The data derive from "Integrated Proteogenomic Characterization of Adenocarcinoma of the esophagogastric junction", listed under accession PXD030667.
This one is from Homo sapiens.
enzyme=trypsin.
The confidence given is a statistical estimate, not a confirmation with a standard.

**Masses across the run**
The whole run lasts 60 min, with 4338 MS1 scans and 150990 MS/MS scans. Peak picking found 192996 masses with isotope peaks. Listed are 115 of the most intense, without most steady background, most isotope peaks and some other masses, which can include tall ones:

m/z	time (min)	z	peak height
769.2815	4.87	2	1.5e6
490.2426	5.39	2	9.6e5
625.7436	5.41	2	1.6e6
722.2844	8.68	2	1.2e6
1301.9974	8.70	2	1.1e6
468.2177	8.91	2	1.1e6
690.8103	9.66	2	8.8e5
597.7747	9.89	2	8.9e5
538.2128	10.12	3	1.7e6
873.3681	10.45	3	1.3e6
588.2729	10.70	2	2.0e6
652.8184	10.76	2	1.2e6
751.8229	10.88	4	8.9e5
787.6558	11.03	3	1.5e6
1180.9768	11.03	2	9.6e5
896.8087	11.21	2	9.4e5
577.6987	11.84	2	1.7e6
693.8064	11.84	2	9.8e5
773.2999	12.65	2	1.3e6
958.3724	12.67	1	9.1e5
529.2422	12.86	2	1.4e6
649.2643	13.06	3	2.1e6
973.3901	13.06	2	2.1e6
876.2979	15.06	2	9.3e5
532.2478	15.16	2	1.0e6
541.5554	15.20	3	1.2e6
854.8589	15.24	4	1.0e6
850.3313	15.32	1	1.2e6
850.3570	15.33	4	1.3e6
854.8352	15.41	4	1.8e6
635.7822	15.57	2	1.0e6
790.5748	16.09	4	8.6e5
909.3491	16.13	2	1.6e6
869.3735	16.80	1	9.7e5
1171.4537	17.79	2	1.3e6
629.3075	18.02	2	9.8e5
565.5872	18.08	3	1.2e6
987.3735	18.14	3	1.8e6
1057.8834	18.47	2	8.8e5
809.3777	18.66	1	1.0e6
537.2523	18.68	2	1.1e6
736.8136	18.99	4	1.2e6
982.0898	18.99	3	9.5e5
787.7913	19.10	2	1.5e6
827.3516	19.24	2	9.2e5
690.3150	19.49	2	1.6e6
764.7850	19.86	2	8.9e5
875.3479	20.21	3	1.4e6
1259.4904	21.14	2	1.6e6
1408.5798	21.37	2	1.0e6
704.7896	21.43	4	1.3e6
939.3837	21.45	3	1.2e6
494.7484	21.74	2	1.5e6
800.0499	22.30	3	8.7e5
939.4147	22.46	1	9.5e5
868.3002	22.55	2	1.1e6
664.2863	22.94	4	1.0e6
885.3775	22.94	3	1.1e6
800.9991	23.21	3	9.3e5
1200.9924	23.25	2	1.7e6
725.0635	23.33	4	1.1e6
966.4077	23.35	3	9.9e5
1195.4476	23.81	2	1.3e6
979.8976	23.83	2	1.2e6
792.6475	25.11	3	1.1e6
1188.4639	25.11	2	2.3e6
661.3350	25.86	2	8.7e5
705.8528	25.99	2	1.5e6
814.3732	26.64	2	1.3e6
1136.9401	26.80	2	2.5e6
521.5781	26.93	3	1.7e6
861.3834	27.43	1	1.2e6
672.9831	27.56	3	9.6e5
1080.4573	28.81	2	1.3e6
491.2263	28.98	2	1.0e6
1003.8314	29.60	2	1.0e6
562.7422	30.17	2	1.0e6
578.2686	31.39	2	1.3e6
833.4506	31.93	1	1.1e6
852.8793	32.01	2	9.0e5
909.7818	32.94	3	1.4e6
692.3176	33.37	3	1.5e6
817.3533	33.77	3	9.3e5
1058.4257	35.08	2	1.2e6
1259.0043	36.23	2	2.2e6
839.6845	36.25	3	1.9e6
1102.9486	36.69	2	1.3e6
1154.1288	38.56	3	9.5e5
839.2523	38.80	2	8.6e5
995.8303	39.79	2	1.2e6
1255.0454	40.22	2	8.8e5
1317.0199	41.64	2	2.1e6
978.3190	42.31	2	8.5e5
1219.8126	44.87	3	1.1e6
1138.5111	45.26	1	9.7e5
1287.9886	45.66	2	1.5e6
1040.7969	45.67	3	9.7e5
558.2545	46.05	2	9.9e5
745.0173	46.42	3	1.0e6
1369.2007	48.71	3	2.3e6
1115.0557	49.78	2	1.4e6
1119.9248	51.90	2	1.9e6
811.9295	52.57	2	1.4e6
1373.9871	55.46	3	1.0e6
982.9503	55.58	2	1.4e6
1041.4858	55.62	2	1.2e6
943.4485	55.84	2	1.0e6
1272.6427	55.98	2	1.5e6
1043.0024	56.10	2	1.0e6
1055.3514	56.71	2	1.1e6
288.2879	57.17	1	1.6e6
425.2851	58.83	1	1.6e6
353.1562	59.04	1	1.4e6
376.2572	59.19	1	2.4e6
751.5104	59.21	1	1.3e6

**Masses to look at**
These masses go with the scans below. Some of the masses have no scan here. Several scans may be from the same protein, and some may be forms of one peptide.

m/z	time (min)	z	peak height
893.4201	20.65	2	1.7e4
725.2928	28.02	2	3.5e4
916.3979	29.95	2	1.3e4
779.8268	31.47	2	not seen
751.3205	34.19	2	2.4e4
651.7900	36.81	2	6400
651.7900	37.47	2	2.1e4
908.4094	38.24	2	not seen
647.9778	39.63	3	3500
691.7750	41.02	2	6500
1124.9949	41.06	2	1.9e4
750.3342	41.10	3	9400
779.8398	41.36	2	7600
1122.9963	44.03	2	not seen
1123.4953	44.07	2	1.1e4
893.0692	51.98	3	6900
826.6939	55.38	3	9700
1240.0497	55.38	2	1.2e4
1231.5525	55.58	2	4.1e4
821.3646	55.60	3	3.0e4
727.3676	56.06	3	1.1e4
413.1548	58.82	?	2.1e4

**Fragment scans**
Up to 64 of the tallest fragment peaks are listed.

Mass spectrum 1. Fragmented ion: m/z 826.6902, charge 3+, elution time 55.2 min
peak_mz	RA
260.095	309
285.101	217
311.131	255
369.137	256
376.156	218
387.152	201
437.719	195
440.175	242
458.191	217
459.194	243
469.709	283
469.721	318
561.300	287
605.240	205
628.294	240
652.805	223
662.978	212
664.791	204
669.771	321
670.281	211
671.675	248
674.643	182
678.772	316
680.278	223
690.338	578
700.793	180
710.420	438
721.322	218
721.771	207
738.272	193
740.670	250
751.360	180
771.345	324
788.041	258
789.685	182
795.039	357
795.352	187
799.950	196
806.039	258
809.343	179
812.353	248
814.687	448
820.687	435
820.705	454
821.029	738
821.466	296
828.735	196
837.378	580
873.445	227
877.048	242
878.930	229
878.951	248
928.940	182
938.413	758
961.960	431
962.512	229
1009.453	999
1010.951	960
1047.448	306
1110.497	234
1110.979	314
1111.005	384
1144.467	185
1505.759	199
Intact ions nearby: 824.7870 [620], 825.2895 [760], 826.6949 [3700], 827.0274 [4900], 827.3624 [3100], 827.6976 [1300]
Peak identities: y5+ 561.30 | y6+ 690.34 | y7+ 837.38 | y8+ 938.41 | y8++ 469.72 | y9+ 1009.45 | y16++ 878.93 | y18++ 1010.95 | y21++ 1110.50 | y21+++ 740.67 | b4+ 387.15 | b5+ 458.19 | b13++ 678.77 | y8-CH4SO++ 437.72 | y12-H2O++ 652.81 | y18-H3PO4++ 961.96 | b4-H2O+ 369.14 | b5-H2O+ 440.18 | b8-H3PO4+ 721.32 | b12-H2O++ 605.24 | b13-H2O++ 669.77 | b16-H2O++ 812.35 | parent-H2O+++ 820.71 | parent-NH3+++ 821.03 | internal-M(ox)EV 376.16 | y21++ iso1 1111.01
Likeliest peptide: EEGAAPS(ph)PTHVAELATM(ox)EVESAR [near certain, 98%]
From: Sorting nexin-15 (SNX15, Q9NRS6)

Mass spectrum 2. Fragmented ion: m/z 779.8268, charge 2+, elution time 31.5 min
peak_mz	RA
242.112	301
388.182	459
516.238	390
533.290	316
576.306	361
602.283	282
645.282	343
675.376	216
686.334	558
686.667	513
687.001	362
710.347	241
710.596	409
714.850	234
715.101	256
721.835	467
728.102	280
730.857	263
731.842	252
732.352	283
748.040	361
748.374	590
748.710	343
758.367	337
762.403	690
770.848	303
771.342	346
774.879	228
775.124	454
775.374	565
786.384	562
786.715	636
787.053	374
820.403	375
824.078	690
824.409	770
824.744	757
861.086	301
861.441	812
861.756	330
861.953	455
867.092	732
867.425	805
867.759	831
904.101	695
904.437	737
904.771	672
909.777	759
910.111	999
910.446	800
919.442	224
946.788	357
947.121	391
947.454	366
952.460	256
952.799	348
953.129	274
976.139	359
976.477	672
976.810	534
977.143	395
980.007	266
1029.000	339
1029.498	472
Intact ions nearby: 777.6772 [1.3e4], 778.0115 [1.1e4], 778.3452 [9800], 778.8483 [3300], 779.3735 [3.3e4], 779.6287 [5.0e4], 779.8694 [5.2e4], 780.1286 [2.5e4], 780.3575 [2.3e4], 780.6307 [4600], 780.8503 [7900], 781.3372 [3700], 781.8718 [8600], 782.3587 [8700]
Peak identities: y5+ 576.31 | y6+ 675.38 | y8+ 919.44 | y9-H2O+ 1029.50 | y11-H3PO4++ 602.28
Likeliest peptide: AWSS(ph)QDEVSTNVR [toss-up, 50%] / AWS(ph)SQDEVSTNVR [toss-up, 40%]
The peaks do not settle the modification site.
From: Pleckstrin homology domain-containing family G member 3 (PLEKHG3, A1L390)

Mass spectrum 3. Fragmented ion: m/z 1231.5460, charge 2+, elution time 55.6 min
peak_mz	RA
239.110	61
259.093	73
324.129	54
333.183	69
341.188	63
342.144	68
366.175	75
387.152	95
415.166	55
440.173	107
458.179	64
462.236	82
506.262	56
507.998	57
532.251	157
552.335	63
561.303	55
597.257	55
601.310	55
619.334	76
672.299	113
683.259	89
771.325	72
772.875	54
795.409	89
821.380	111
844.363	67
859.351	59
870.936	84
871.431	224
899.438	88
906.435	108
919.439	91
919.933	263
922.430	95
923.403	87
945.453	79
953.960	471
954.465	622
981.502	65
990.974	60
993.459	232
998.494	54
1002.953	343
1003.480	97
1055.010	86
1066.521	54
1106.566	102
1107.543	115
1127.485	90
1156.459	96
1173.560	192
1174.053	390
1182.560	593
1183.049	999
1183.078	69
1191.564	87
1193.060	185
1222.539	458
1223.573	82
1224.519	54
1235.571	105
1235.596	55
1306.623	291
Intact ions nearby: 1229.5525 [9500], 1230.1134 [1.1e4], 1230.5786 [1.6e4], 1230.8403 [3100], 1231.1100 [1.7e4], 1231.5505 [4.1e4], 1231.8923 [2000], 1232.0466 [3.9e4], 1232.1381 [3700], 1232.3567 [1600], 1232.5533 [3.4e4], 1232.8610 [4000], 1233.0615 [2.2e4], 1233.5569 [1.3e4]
Relative to scan 1, the neutral mass is about 15.97 Da lighter. Shared peaks include scan 1's b4+ and y5+. Shifted by that mass, divided by the ion's charge: scan 1's y8+ to 922.43, y16++ to 870.94, y18++ to 1002.95.
Peak identities: y3+ 333.18 | y4+ 462.24 | y5+ 561.30 | y7+ 821.38 | y8+ 922.43 | y9+ 993.46 | y10+ 1106.57 | y11+ 1235.60 | y12+ 1306.62 | y16++ 870.94 | y18++ 1002.95 | b2+ 259.09 | b4+ 387.15 | b5+ 458.18 | b11+ 1156.46 | y18-H3PO4++ 953.96 | b5-H2O+ 440.17 | parent-H3PO4++ 1182.56 | parent-H2O++ 1222.54 | y18-H3PO4++ iso1 954.47
Likeliest peptide: EEGAAPS(ph)PTHVAELATMEVESAR [very likely, 85%] / EEGAAPSPT(ph)HVAELATMEVESAR [long shot, 15%]
The peaks do not settle the modification site.
From: Sorting nexin-15 (SNX15, Q9NRS6)

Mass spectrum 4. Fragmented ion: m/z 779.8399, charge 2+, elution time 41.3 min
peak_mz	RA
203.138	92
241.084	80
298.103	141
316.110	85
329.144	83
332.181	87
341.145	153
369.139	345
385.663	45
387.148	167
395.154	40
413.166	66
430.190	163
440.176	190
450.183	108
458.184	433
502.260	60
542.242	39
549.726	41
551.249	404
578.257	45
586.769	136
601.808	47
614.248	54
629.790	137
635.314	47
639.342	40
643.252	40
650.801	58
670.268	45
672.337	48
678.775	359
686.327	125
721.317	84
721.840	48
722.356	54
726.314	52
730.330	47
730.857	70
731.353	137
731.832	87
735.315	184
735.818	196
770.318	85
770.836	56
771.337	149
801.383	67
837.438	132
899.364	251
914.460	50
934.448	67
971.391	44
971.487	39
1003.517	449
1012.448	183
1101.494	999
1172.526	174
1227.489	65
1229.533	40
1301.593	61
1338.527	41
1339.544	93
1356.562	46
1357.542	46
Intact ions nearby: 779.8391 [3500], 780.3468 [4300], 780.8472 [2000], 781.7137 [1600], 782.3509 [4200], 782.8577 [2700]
Against scan 3, this peptide measures about 903.41 Da lighter. Shared peaks include that scan's b4+ and b5+. Moved by the same mass, divided by the ion's charge: scan 3's y11+ to 332.18 (y3+ here), y18++ to 551.25 (y10++ here).
Peak identities: y2+ 203.14 | y3+ 332.18 | y6+ 639.34 | y8+ 837.44 | y10+ 1101.49 | y10++ 551.25 | y11+ 1172.53 | y11++ 586.77 | y13++ 650.80 | b3+ 316.11 | b4+ 387.15 | b5+ 458.18 | b12+ 1227.49 | b12++ 614.25 | b13++ 678.78 | b14++ 735.32 | y10-H3PO4+ 1003.52 | y10-H3PO4++ 502.26 | y10-H2O++ 542.24 | y13-H3PO4++ 601.81 | b2-H2O+ 241.08 | b3-H2O+ 298.10 | b4-H2O+ 369.14 | b5-H2O+ 440.18 | b8-H3PO4+ 721.32 | b13-H2O+ 1338.53 | b13-H3PO4++ 629.79 | b14-H3PO4++ 686.33 | b14-H2O++ 726.31 | a5+ 430.19 | parent-H3PO4++ 730.86 | parent-H2O++ 770.84 | parent-NH3++ 771.34 | internal-EGAA 329.14 | internal-PTHVAE 635.31 | b14++ iso1 735.82
Likeliest peptide: EEGAAPS(ph)PTHVAELA [near certain, 99%]
From: Sorting nexin-15 (SNX15, Q9NRS6)

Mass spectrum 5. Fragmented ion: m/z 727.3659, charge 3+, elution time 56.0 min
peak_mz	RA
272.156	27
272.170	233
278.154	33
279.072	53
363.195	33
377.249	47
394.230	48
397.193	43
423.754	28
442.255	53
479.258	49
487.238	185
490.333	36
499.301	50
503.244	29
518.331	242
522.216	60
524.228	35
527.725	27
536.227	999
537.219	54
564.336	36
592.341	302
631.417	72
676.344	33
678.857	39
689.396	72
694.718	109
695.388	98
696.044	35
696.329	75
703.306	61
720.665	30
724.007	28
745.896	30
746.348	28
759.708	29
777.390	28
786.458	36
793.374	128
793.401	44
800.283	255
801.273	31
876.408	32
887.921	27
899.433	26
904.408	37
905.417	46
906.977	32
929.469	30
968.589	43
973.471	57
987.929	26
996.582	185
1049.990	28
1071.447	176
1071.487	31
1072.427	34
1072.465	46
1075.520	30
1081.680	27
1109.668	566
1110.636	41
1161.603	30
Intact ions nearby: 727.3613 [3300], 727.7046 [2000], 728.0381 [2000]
Peak identities: y2+ 272.17 | y6+ 696.33 | y7+ 793.37 | y7++ 397.19 | y9+ 1071.45 | y9++ 536.23 | b4+ 479.26 | b5+ 592.34 | b6+ 689.40 | b7+ 786.46 | b8++ 442.26 | b9+ 996.58 | b10+ 1109.67 | y8-H3PO4+ 876.41 | y9-H3PO4+ 973.47 | y9-H3PO4++ 487.24 | y14-H3PO4++ 745.90 | a9+ 968.59 | a10+ 1081.68 | parent-H3PO4+++ 694.72 | internal-PT(ph) 279.07 | internal-PPPLI 518.33 | internal-PPPDD 522.22
Likeliest peptide: DLHILPPPLIPT(ph)PPPDDPR [near certain, 99%]
From: Sorting nexin-15 (SNX15, Q9NRS6)

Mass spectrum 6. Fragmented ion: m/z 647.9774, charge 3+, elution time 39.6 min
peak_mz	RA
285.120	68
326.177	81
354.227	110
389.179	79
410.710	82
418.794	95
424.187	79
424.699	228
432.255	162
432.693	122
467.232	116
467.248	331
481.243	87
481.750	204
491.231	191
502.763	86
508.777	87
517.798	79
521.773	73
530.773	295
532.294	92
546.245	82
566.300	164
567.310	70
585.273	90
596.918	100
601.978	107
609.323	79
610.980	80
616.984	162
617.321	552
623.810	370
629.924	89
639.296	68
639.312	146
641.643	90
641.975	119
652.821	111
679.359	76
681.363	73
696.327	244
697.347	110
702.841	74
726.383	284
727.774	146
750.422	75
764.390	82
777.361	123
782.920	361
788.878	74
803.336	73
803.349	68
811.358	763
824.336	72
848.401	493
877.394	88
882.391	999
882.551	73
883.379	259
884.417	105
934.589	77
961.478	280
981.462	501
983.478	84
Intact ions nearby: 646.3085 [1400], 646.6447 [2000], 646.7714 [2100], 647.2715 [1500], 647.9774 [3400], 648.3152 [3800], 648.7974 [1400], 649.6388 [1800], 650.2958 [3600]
Peak identities: y3+ 467.23 | y5+ 639.31 | y6+ 696.33 | y7+ 811.36 | y8+ 882.39 | y9+ 981.46 | y9++ 491.23 | y13++ 697.35 | b6+ 777.36 | b6++ 389.18 | b7+ 848.40 | b7++ 424.70 | b8+ 961.48 | b8++ 481.24 | b9++ 530.77 | b10++ 566.30 | b11++ 623.81 | b13++ 702.84 | b16++ 884.42 | y8-H2O++ 432.69 | b3-H3PO4+ 354.23 | b7-H3PO4+ 750.42 | b8-H3PO4++ 432.26 | b9-H2O++ 521.77 | parent-H2O+++ 641.98
Likeliest peptide: KRS(ph)PLDAIVADGTAEYR [near certain, 99%]
From: Phospholipid-transporting ATPase IC (ATP8B1, O43520)

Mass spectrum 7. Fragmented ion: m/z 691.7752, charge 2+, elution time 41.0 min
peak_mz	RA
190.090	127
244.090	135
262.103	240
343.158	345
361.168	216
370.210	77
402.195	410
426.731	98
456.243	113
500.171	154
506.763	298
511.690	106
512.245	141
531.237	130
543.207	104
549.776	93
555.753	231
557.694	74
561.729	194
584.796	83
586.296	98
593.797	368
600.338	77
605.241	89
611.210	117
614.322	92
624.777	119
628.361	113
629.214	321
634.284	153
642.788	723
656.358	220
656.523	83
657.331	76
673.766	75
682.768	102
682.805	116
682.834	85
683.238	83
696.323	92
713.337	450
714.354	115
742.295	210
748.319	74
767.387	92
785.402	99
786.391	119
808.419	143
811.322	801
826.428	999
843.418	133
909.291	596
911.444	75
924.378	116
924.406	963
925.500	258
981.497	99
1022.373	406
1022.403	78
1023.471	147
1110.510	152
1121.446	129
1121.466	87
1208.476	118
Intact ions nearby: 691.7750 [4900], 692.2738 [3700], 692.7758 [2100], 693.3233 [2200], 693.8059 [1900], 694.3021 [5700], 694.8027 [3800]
Peak identities: y4+ 500.17 | y5+ 629.21 | y6+ 742.30 | y7+ 909.29 | y8+ 1022.37 | y8++ 511.69 | y9+ 1121.45 | y10+ 1208.48 | b3+ 262.10 | b4+ 361.17 | y4-H3PO4+ 402.20 | y5-H3PO4+ 531.24 | y5-H2O+ 611.21 | y7-H3PO4+ 811.32 | y8-H3PO4+ 924.41 | y9-H3PO4+ 1023.47 | y10-H3PO4+ 1110.51 | y10-H3PO4++ 555.75 | b3-H2O+ 244.09 | b4-H2O+ 343.16 | b5-H2O+ 456.24 | b7-H3PO4+ 656.36 | b8-H3PO4+ 785.40 | parent-H3PO4++ 642.79 | parent-H2O++ 682.77
Likeliest peptide: SSSVLS(ph)LEGS(ph)EK [near certain, 99%]
From: Pleckstrin homology domain-containing family G member 3 (PLEKHG3, A1L390)

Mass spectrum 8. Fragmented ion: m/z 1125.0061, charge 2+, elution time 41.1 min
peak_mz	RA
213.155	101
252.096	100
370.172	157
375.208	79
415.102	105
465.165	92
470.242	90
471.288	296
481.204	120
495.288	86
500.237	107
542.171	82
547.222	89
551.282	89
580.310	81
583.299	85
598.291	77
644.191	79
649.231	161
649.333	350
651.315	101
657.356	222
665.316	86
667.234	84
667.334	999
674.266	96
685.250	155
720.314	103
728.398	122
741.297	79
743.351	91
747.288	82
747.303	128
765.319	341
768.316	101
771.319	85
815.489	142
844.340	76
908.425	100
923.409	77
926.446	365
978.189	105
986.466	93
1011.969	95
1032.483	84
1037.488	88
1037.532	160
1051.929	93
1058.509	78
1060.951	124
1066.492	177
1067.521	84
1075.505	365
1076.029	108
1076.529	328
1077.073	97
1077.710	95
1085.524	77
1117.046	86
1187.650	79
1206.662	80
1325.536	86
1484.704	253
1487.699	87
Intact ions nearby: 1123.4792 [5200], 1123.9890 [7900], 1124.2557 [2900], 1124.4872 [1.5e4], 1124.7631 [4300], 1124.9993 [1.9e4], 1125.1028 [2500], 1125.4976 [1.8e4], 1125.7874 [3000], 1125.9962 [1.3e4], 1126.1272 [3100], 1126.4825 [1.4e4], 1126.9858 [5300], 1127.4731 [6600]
Peak identities: y5+ 471.29 | y7+ 657.36 | y8+ 728.40 | y10+ 986.47 | y14+ 1484.70 | b7+ 765.32 | y6-NH3+ 583.30 | y20-H2O++ 1058.51 | b4-H3PO4+ 370.17 | b6-NH3+ 649.23 | b7-H3PO4+ 667.33 | b7-H2O+ 747.30 | parent-H3PO4++ 1076.03 | internal-VPC(cam)L 470.24 | internal-LQEE 500.24
Likeliest peptide: DGKS(ph)PTVPC(cam)LQEEAGEPLGGK [very likely, 90%]
From: Pleckstrin homology domain-containing family G member 3 (PLEKHG3, A1L390)

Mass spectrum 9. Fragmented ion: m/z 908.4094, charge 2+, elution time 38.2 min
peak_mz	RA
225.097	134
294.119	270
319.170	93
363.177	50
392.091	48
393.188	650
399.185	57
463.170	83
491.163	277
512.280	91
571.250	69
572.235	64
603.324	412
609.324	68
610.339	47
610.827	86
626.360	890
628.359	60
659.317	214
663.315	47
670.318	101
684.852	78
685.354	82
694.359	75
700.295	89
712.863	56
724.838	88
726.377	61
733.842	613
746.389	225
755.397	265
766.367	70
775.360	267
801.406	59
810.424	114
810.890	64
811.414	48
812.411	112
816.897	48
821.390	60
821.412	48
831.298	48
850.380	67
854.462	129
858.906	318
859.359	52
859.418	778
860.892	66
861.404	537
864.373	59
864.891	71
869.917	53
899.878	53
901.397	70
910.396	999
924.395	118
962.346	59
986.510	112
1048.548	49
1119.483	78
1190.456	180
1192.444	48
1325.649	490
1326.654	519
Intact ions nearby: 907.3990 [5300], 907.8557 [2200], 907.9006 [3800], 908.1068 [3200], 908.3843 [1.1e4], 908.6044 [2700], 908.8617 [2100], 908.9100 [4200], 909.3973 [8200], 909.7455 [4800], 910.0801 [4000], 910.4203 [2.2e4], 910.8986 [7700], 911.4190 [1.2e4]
Peak identities: y3+ 319.17 | y6+ 626.36 | y7+ 755.40 | y8+ 854.46 | y12+ 1325.65 | y13++ 712.86 | y15++ 864.89 | b2+ 225.10 | b3+ 392.09 | b4+ 491.16 | b7+ 831.30 | b8+ 962.35 | b10+ 1190.46 | y5-NH3+ 512.28 | y6-NH3+ 609.32 | b3-H3PO4+ 294.12 | b4-H3PO4+ 393.19 | b8-H3PO4+ 864.37 | a4+ 463.17 | parent-H3PO4++ 859.42 | parent-NH3++ 899.88 | internal-PENMV 571.25 | internal-PENMVE 700.30 | y12+ iso1 1326.65
Likeliest peptide: SHS(ph)VPENMVEPPLSGR [very likely, 95%]
From: Pleckstrin homology domain-containing family G member 3 (PLEKHG3, A1L390)

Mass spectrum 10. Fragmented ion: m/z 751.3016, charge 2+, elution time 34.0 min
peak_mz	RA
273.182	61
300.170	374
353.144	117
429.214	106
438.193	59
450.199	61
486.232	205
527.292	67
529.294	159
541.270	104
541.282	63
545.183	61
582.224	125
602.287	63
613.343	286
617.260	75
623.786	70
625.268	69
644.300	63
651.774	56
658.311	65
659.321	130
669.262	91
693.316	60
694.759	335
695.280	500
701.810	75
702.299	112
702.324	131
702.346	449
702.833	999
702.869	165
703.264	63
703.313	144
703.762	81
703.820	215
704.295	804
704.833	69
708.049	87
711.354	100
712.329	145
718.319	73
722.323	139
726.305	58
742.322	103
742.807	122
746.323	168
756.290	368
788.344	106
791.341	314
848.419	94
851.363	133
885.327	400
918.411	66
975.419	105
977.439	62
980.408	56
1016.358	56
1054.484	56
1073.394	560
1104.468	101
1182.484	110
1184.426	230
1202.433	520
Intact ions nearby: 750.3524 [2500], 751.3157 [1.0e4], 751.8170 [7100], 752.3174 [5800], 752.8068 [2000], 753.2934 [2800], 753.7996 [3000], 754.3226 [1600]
Peak identities: y6+ 582.22 | y7+ 669.26 | y8+ 756.29 | y9+ 885.33 | y10+ 1016.36 | y11+ 1073.39 | y12+ 1202.43 | y13++ 694.76 | b2+ 300.17 | b3+ 429.21 | b4+ 486.23 | b6+ 746.32 | y8-H3PO4+ 658.31 | y10-H3PO4+ 918.41 | y11-H3PO4+ 975.42 | y12-H3PO4+ 1104.47 | y12-H2O+ 1184.43 | a6+ 718.32 | parent-H3PO4++ 702.32
Likeliest peptide: IWEGMESSGGS(ph)PGK [near certain, 98%]
From: Pleckstrin homology domain-containing family G member 3 (PLEKHG3, A1L390)

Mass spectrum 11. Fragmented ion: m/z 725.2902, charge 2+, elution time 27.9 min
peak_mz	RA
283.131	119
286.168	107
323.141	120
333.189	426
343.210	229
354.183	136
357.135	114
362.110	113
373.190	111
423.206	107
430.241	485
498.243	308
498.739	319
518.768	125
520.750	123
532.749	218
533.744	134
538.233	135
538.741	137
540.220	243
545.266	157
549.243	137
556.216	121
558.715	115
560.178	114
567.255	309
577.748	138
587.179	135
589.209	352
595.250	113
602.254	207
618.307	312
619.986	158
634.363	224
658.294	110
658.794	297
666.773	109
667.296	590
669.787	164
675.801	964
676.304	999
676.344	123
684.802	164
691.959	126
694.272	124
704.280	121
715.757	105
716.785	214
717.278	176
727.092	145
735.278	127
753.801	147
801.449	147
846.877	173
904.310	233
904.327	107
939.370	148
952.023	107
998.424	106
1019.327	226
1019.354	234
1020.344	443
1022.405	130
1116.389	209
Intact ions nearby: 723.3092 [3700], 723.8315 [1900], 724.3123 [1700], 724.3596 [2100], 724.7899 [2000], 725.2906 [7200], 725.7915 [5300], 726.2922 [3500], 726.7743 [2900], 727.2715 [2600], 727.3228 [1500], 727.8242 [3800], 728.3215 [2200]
Peak identities: none
Likeliest peptide: unassigned

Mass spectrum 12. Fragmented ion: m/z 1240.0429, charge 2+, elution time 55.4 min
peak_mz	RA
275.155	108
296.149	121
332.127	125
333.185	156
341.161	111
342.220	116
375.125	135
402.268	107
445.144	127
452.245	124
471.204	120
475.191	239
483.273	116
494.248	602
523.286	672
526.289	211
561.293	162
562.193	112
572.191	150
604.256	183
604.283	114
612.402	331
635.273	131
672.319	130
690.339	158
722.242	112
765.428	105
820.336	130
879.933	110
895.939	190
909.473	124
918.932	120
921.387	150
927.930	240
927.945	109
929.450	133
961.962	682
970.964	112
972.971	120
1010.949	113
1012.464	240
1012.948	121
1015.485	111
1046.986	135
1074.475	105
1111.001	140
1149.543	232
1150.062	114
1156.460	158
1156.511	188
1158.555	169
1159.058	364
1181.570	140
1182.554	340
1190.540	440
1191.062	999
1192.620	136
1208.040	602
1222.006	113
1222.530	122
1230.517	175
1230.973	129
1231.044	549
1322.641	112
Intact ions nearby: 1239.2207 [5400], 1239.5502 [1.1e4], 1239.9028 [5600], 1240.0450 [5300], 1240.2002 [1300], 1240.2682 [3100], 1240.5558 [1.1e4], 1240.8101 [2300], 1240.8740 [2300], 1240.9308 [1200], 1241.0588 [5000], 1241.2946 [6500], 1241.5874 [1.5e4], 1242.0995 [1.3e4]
Peak identities: none
Likeliest peptide: no reliable match

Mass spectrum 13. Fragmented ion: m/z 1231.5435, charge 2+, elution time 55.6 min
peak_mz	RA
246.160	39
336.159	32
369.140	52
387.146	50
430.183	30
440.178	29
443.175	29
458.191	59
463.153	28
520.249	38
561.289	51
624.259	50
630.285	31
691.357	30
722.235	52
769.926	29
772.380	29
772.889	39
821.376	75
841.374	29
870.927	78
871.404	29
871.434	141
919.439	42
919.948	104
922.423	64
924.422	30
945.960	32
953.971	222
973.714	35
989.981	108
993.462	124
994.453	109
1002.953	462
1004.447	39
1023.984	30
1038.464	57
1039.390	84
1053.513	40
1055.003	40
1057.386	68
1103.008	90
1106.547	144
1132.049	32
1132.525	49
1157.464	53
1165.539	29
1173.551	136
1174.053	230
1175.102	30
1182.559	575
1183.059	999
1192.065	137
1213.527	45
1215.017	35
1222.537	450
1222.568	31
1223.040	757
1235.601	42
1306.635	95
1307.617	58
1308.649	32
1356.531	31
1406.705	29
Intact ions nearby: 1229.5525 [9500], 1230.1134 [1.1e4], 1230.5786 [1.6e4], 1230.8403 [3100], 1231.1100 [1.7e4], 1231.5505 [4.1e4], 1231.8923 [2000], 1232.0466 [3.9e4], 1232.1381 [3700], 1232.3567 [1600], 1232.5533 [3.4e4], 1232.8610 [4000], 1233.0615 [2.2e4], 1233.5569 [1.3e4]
Same precursor as scan 3 and at about the same time. The peaks in common include that scan's y7+, y8+, y9+, y10+, y11+, y12+, y16++ and y18++.
Peak identities: y2+ 246.16 | y5+ 561.29 | y7+ 821.38 | y8+ 922.42 | y9+ 993.46 | y10+ 1106.55 | y11+ 1235.60 | y12+ 1306.64 | y16++ 870.93 | y18++ 1002.95 | y19++ 1038.46 | b4+ 387.15 | b5+ 458.19 | b7+ 722.24 | b10+ 1057.39 | b13+ 1356.53 | y18-H3PO4++ 953.97 | y18-NH3++ 994.45 | y21-H3PO4++ 1053.51 | b4-H2O+ 369.14 | b5-H2O+ 440.18 | b7-H3PO4+ 624.26 | b10-H2O+ 1039.39 | b16-H3PO4++ 772.38 | parent-H3PO4++ 1182.56 | parent-H2O++ 1222.54 | parent-NH3++ 1223.04 | internal-PS(ph)PT 463.15 | y16++ iso1 871.43 | parent-H3PO4++ iso1 1183.06
Likeliest peptide: EEGAAPS(ph)PTHVAELATMEVESAR [near certain, 99%]
From: Sorting nexin-15 (SNX15, Q9NRS6)

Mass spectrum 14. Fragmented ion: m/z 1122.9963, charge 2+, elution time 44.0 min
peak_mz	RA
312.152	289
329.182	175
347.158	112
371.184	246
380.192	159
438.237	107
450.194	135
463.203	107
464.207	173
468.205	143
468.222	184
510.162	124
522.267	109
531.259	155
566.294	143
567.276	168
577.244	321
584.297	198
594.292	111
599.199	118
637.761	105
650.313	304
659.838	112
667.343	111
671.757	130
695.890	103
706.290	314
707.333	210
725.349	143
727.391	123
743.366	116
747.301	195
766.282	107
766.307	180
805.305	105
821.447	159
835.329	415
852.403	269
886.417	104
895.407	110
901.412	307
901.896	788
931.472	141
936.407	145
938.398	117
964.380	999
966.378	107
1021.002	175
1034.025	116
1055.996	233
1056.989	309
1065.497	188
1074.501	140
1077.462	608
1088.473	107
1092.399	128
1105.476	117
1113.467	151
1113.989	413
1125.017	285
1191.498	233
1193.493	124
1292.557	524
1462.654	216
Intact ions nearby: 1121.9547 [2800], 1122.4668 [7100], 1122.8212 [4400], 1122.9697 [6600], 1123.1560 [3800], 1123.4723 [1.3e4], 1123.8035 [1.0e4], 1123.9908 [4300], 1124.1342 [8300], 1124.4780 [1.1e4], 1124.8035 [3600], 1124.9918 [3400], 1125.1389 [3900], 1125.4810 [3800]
Peak identities: y3+ 463.20 | y4+ 577.24 | y5+ 706.29 | y6+ 835.33 | y7+ 964.38 | y8+ 1077.46 | y9+ 1191.50 | y10+ 1292.56 | y12+ 1462.65 | b3+ 329.18 | b3-NH3+ 312.15 | b6-H3PO4+ 584.30 | b7-NH3+ 766.31 | b9-NH3+ 936.41 | parent-H2O++ 1113.99
Likeliest peptide: QLSSS(ph)VTGLTNIEEENC(cam)QR [long shot, 35%] / QLSS(ph)SVTGLTNIEEENC(cam)QR [long shot, 30%] / QLSSSVT(ph)GLTNIEEENC(cam)QR [long shot, 25%]
The peaks do not settle the modification site.
From: Ras GTPase-activating-like protein IQGAP1 (IQGAP1, P46940)

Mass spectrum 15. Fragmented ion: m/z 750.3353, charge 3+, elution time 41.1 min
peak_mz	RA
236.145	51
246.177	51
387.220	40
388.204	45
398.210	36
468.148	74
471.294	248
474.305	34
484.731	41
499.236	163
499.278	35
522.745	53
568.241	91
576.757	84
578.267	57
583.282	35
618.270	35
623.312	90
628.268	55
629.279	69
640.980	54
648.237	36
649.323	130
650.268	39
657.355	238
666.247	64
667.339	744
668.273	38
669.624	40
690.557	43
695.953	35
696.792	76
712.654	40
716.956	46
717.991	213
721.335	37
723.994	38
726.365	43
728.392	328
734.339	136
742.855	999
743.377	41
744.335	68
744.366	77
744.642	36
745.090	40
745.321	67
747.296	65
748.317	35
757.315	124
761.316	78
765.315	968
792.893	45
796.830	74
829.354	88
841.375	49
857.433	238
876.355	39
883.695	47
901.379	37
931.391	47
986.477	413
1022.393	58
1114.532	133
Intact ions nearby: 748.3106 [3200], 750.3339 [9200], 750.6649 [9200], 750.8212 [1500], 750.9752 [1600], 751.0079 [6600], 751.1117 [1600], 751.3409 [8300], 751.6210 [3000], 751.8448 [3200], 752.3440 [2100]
The same neutral mass as scan 8, in a different charge state and at about the same time. The peaks in common include scan 8's b7+, y5+, y7+, y8+ and y10+.
Peak identities: y5+ 471.29 | y5++ 236.15 | y7+ 657.36 | y8+ 728.39 | y9+ 857.43 | y10+ 986.48 | y11+ 1114.53 | y14++ 742.86 | b4+ 468.15 | b6+ 666.25 | b7+ 765.32 | b9+ 1022.39 | b10++ 568.24 | b12++ 696.79 | b13++ 761.32 | b14++ 796.83 | y10-H2O++ 484.73 | y14-NH3++ 734.34 | b6-H2O+ 648.24 | b7-H3PO4+ 667.34 | b7-H2O+ 747.30 | b11-H3PO4++ 583.28 | parent-H2O+++ 744.34 | internal-PC(cam)LQEE 757.32
Likeliest peptide: DGKS(ph)PTVPC(cam)LQEEAGEPLGGK [near certain, 99%]
From: Pleckstrin homology domain-containing family G member 3 (PLEKHG3, A1L390)

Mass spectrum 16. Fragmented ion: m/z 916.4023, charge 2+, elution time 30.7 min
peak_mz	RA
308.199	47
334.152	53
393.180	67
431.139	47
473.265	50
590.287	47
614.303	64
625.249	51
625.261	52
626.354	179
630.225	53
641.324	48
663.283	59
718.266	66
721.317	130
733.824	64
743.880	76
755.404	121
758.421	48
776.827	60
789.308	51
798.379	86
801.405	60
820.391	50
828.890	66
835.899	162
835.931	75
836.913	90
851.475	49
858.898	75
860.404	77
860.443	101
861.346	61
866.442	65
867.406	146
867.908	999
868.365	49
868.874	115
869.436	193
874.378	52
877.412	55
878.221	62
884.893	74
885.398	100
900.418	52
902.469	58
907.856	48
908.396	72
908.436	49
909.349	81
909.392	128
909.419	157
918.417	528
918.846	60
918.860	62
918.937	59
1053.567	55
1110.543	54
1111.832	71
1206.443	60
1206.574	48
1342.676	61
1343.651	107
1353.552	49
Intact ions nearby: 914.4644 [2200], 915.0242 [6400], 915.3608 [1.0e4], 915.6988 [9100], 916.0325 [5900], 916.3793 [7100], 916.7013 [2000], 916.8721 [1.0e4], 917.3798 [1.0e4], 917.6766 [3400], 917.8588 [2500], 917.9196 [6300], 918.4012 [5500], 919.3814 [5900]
Peak identities: y6+ 626.35 | y7+ 755.40 | b10+ 1206.44 | parent-H3PO4++ 867.41
Likeliest peptide: S(ph)HSVPENM(ox)VEPPLSGR [long shot, 35%] / SHS(ph)VPENM(ox)VEPPLSGR [long shot, 20%]
The peaks do not settle the modification site.
From: Pleckstrin homology domain-containing family G member 3 (PLEKHG3, A1L390), if the peptide is right

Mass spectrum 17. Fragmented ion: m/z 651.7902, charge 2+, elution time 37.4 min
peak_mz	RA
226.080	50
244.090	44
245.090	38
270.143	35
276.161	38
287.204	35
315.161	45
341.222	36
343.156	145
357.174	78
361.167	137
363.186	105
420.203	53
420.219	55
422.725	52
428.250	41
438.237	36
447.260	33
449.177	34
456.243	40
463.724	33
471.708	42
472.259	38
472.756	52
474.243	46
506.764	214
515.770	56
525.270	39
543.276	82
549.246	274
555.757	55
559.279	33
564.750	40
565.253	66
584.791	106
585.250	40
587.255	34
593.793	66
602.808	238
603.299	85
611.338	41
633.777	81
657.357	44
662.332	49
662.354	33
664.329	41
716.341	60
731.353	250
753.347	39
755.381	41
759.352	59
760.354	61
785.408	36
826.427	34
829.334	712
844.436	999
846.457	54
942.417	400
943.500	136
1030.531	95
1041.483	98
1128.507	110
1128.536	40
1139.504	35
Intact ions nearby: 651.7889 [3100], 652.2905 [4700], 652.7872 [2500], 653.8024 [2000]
Relative to scan 7, the neutral mass is about 79.97 Da lighter. Shared peaks include scan 7's b4+. Shifted by that mass: scan 7's y4+ to 420.20, y5+ to 549.25, y6+ to 662.33, y7+ to 829.33, y8+ to 942.42.
Peak identities: y2+ 276.16 | y3+ 363.19 | y4+ 420.20 | y5+ 549.25 | y6+ 662.33 | y7+ 829.33 | y8+ 942.42 | y8++ 471.71 | y9+ 1041.48 | y10+ 1128.51 | y10++ 564.75 | b4+ 361.17 | y7-H3PO4+ 731.35 | y8-H3PO4+ 844.44 | y8-H3PO4++ 422.73 | y9-H3PO4+ 943.50 | y9-H3PO4++ 472.26 | y10-H3PO4+ 1030.53 | y10-H3PO4++ 515.77 | y10-H2O++ 555.76 | y11-H3PO4++ 559.28 | b3-H2O+ 244.09 | b4-H2O+ 343.16 | b5-H2O+ 456.24 | b6-H3PO4+ 543.28 | b8-H3PO4+ 785.41 | parent-H3PO4++ 602.81
Likeliest peptide: SSSVLS(ph)LEGSEK [near certain, 99%]
From: Pleckstrin homology domain-containing family G member 3 (PLEKHG3, A1L390)

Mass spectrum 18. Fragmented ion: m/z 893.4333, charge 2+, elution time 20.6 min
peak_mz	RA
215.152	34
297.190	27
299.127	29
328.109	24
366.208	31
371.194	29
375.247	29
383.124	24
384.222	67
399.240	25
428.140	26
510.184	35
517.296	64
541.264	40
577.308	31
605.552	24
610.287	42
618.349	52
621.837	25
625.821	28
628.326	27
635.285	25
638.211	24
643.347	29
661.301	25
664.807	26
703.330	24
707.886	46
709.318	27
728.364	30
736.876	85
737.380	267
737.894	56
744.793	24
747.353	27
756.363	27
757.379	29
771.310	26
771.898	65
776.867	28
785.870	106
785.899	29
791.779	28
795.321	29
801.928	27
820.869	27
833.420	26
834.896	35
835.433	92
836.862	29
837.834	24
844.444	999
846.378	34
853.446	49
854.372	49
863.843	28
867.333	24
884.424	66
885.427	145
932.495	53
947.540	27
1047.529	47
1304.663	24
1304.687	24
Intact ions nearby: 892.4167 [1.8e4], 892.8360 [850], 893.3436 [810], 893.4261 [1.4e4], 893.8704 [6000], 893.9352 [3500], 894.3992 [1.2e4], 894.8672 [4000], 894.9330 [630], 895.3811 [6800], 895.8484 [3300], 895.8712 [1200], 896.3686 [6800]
Peak identities: y4+ 517.30 | y5+ 618.35 | y8+ 932.50 | y9+ 1047.53 | y11+ 1304.66 | y13++ 785.87 | b5+ 610.29 | b7+ 854.37 | b11++ 635.29 | y13-H3PO4++ 736.88 | y13-H2O++ 776.87 | b4-H3PO4+ 384.22 | b13-NH3++ 747.35 | parent-H3PO4++ 844.44 | parent-H2O++ 884.42 | internal-LQE 371.19
Likeliest peptide: SKS(ph)VKEDSNLTLQEK [very likely, 95%]
From: Ras GTPase-activating-like protein IQGAP1 (IQGAP1, P46940)

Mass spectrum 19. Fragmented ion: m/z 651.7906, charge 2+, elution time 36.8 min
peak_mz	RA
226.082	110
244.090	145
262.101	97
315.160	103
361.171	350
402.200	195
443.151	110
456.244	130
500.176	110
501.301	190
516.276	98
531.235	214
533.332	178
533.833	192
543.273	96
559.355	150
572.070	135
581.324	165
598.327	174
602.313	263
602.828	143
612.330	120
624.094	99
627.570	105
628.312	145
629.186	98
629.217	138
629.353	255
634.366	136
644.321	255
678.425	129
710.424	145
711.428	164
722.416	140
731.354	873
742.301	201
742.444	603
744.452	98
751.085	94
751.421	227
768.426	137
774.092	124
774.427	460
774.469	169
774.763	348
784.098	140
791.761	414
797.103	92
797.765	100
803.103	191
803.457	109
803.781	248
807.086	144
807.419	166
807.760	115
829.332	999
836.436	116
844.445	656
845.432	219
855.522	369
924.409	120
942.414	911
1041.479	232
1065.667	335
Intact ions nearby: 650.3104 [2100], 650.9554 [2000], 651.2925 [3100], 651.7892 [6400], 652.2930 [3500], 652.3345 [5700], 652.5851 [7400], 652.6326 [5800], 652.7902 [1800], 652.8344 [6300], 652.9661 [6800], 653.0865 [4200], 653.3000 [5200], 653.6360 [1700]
The same precursor as scan 17. A modification may sit on another residue here, which would move the fragments between the two sites. The peaks in common include that scan's b4+, y7+, y8+ and y9+.
Peak identities: y3+ 443.15 | y4+ 500.18 | y5+ 629.22 | y6+ 742.30 | y7+ 829.33 | y8+ 942.41 | y9+ 1041.48 | b3+ 262.10 | b4+ 361.17 | y4-H3PO4+ 402.20 | y5-H3PO4+ 531.24 | y6-H3PO4+ 644.32 | y7-H3PO4+ 731.35 | y8-H3PO4+ 844.45 | y8-H2O+ 924.41 | b3-H2O+ 244.09 | b5-H2O+ 456.24 | b6-H2O+ 543.27
Likeliest peptide: SSSVLSLEGS(ph)EK [near certain, 99%]
From: Pleckstrin homology domain-containing family G member 3 (PLEKHG3, A1L390)

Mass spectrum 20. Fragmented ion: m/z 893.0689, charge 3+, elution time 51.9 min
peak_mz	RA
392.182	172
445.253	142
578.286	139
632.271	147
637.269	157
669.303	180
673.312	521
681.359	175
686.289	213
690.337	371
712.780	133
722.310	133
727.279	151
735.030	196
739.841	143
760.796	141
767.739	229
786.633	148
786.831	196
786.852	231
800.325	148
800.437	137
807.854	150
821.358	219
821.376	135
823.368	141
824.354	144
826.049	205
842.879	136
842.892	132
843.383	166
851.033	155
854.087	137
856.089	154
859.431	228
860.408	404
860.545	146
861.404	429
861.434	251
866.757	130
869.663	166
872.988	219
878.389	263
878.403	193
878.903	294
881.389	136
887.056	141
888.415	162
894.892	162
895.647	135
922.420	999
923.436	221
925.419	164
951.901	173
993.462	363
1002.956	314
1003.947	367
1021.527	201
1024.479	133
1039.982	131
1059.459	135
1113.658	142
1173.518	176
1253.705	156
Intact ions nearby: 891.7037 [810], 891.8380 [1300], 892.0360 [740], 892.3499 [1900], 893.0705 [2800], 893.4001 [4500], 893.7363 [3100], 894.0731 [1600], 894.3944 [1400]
Against scan 3, this peptide measures about 215.11 Da heavier. The peaks in common include that scan's y7+, y8+, y9+ and y18++.
Peak identities: y6+ 690.34 | y7+ 821.38 | y8+ 922.42 | y9+ 993.46 | y18++ 1002.96 | b7+ 673.31 | b13++ 686.29 | b16++ 842.88 | b17++ 878.40 | parent-H3PO4+++ 860.41 | parent-H2O+++ 887.06 | b16++ iso1 843.38 | b17++ iso1 878.90
Likeliest peptide: SKEEGAAPS(ph)PTHVAELATMEVESAR [toss-up, 55%] / SKEEGAAPSPT(ph)HVAELATMEVESAR [long shot, 25%]
The peaks do not settle the modification site.
From: Sorting nexin-15 (SNX15, Q9NRS6), if the peptide is right

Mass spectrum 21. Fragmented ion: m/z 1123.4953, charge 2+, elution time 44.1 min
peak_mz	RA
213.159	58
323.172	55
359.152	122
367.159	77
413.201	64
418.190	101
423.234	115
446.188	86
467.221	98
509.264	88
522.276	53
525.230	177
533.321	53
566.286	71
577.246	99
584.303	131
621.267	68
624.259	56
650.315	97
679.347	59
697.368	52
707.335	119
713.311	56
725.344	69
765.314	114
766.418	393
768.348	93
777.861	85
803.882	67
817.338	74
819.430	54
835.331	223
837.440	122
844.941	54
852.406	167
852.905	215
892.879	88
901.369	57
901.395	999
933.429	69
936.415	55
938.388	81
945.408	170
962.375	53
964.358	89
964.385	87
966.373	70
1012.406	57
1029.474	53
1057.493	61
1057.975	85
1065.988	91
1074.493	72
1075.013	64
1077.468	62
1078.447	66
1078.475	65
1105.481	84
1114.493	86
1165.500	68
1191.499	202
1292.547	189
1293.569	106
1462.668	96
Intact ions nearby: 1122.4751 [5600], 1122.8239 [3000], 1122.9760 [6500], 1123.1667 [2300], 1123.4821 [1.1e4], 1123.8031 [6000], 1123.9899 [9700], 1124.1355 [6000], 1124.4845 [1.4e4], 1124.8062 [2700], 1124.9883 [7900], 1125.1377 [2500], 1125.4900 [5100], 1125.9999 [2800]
Peak identities: y4+ 577.25 | y6+ 835.33 | y7+ 964.39 | y8+ 1077.47 | y9+ 1191.50 | y10+ 1292.55 | y12+ 1462.67 | y3-NH3+ 446.19 | y6-H2O+ 817.34 | b6-H3PO4+ 584.30 | b7-H2O+ 765.31 | b9-NH3+ 936.42 | parent-NH3++ 1114.49 | y8+ iso1 1078.48
Likeliest peptide: QLSSS(ph)VTGLTNIEEENC(cam)QR picked at isotope +1 [long shot, 35%] / QLSS(ph)SVTGLTNIEEENC(cam)QR picked at isotope +1 [long shot, 30%] / QLS(ph)SSVTGLTNIEEENC(cam)QR picked at isotope +1 [long shot, 15%] / QLSSSVT(ph)GLTNIEEENC(cam)QR picked at isotope +1 [long shot, 10%]
The peaks do not settle the modification site.
From: Ras GTPase-activating-like protein IQGAP1 (IQGAP1, P46940)

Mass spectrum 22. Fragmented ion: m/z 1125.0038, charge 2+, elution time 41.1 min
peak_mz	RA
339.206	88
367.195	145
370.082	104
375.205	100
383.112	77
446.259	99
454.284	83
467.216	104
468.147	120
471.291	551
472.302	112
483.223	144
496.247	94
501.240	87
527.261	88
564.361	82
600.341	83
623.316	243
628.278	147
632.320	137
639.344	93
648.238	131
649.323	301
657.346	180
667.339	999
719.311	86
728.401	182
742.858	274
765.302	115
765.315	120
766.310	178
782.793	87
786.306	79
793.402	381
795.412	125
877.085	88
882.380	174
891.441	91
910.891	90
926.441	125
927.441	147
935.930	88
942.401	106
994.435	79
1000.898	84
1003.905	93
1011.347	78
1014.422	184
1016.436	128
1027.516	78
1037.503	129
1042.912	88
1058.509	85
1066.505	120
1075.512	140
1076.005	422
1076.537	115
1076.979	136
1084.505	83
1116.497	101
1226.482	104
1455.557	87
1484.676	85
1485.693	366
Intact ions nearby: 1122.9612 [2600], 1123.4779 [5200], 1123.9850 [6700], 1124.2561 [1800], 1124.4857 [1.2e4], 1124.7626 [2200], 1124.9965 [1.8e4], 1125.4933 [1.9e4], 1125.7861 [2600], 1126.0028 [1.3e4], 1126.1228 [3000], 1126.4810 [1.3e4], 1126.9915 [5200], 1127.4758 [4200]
The same precursor as scan 8 and at about the same time. The peaks in common include that scan's b7+, y5+, y7+, y8+ and y14+.
Peak identities: y5+ 471.29 | y6+ 600.34 | y7+ 657.35 | y8+ 728.40 | y14+ 1484.68 | y14++ 742.86 | y17++ 891.44 | b4+ 468.15 | b7+ 765.32 | y7-H2O+ 639.34 | y20-H2O++ 1058.51 | b5-H3PO4+ 467.22 | b6-H2O+ 648.24 | b7-H3PO4+ 667.34 | b10-H3PO4+ 1037.50 | parent-H3PO4++ 1076.01 | parent-NH3++ 1116.50
Likeliest peptide: DGKS(ph)PTVPC(cam)LQEEAGEPLGGK [very likely, 90%]
From: Pleckstrin homology domain-containing family G member 3 (PLEKHG3, A1L390)

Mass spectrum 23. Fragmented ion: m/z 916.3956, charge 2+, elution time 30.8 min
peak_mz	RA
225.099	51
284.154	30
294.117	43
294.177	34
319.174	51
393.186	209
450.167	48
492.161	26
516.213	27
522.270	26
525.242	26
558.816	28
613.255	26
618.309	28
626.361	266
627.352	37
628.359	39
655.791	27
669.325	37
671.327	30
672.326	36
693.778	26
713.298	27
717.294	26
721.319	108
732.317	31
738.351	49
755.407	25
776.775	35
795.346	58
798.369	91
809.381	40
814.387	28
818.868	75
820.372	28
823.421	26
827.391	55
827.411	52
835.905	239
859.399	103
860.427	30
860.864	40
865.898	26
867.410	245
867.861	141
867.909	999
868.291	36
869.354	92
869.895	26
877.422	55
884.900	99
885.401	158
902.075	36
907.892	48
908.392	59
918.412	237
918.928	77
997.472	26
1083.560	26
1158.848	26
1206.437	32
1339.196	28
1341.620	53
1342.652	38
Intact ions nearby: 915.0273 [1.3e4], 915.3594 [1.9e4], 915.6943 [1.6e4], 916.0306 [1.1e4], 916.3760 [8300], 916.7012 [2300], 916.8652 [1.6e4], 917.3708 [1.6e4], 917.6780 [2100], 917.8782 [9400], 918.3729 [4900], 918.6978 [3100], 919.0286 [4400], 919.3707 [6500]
Against scan 9, the neutral mass is about 15.97 Da heavier. Shared peaks include scan 9's b2+, y3+, y6+ and y7+. Moved by the same mass: scan 9's b10+ to 1206.44.
Peak identities: y3+ 319.17 | y6+ 626.36 | y7+ 755.41 | y12++ 671.33 | b2+ 225.10 | b10+ 1206.44 | y14-H2O++ 795.35 | b3-H3PO4+ 294.12 | b4-H3PO4+ 393.19 | parent-H3PO4++ 867.41 | parent-NH3++ 907.89 | parent-NH3++ iso1 908.39
Likeliest peptide: SHS(ph)VPENM(ox)VEPPLSGR [very likely, 85%]
From: Pleckstrin homology domain-containing family G member 3 (PLEKHG3, A1L390)

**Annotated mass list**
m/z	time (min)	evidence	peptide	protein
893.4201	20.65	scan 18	SKS(ph)VKEDSNLTLQEK	IQGAP1
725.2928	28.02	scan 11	not assigned	-
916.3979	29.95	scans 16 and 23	SHS(ph)VPENM(ox)VEPPLSGR	PLEKHG3
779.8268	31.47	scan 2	AWSS(ph)QDEVSTNVR (site uncertain)	PLEKHG3
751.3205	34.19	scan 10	IWEGMESSGGS(ph)PGK	PLEKHG3
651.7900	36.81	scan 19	SSSVLSLEGS(ph)EK	PLEKHG3
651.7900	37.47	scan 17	SSSVLS(ph)LEGSEK	PLEKHG3
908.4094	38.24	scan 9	SHS(ph)VPENMVEPPLSGR	PLEKHG3
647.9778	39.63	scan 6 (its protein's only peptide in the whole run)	KRS(ph)PLDAIVADGTAEYR	ATP8B1 (rests on one peptide)
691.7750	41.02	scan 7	SSSVLS(ph)LEGS(ph)EK	PLEKHG3
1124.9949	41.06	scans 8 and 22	DGKS(ph)PTVPC(cam)LQEEAGEPLGGK	PLEKHG3
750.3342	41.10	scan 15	DGKS(ph)PTVPC(cam)LQEEAGEPLGGK	PLEKHG3
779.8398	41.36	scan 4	EEGAAPS(ph)PTHVAELA	SNX15
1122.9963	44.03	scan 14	QLSSS(ph)VTGLTNIEEENC(cam)QR (site uncertain)	IQGAP1
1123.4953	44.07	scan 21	QLSSS(ph)VTGLTNIEEENC(cam)QR picked at isotope +1 (site uncertain)	IQGAP1
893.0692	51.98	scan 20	SKEEGAAPS(ph)PTHVAELATMEVESAR (uncertain)	SNX15, if the peptide is right
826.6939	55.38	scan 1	EEGAAPS(ph)PTHVAELATM(ox)EVESAR	SNX15
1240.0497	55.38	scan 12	not assigned	-
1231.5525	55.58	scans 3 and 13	EEGAAPS(ph)PTHVAELATMEVESAR	SNX15
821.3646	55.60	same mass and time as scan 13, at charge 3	EEGAAPS(ph)PTHVAELATMEVESAR	SNX15
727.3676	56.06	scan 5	DLHILPPPLIPT(ph)PPPDDPR	SNX15
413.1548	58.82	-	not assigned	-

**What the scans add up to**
- Scans 1, 3, 4, 5 and 13: 3 peptides of Sorting nexin-15 (SNX15, Q9NRS6). These scans cover residues 137-155 and 221-243 of its 342 residues. Scan 20 may belong here too.
- Scans 2, 7, 8, 9, 10, 15, 17, 19, 22 and 23: 5 peptides of Pleckstrin homology domain-containing family G member 3 (PLEKHG3, A1L390). These scans cover residues 430-442, 638-649, 817-830, 959-979 and 1079-1094 of its 1219 residues. Scan 16 may belong here too.
- Scans 14, 18 and 21: 2 peptides of Ras GTPase-activating-like protein IQGAP1 (IQGAP1, P46940). These scans cover residues 478-496 and 1441-1455 of its 1657 residues.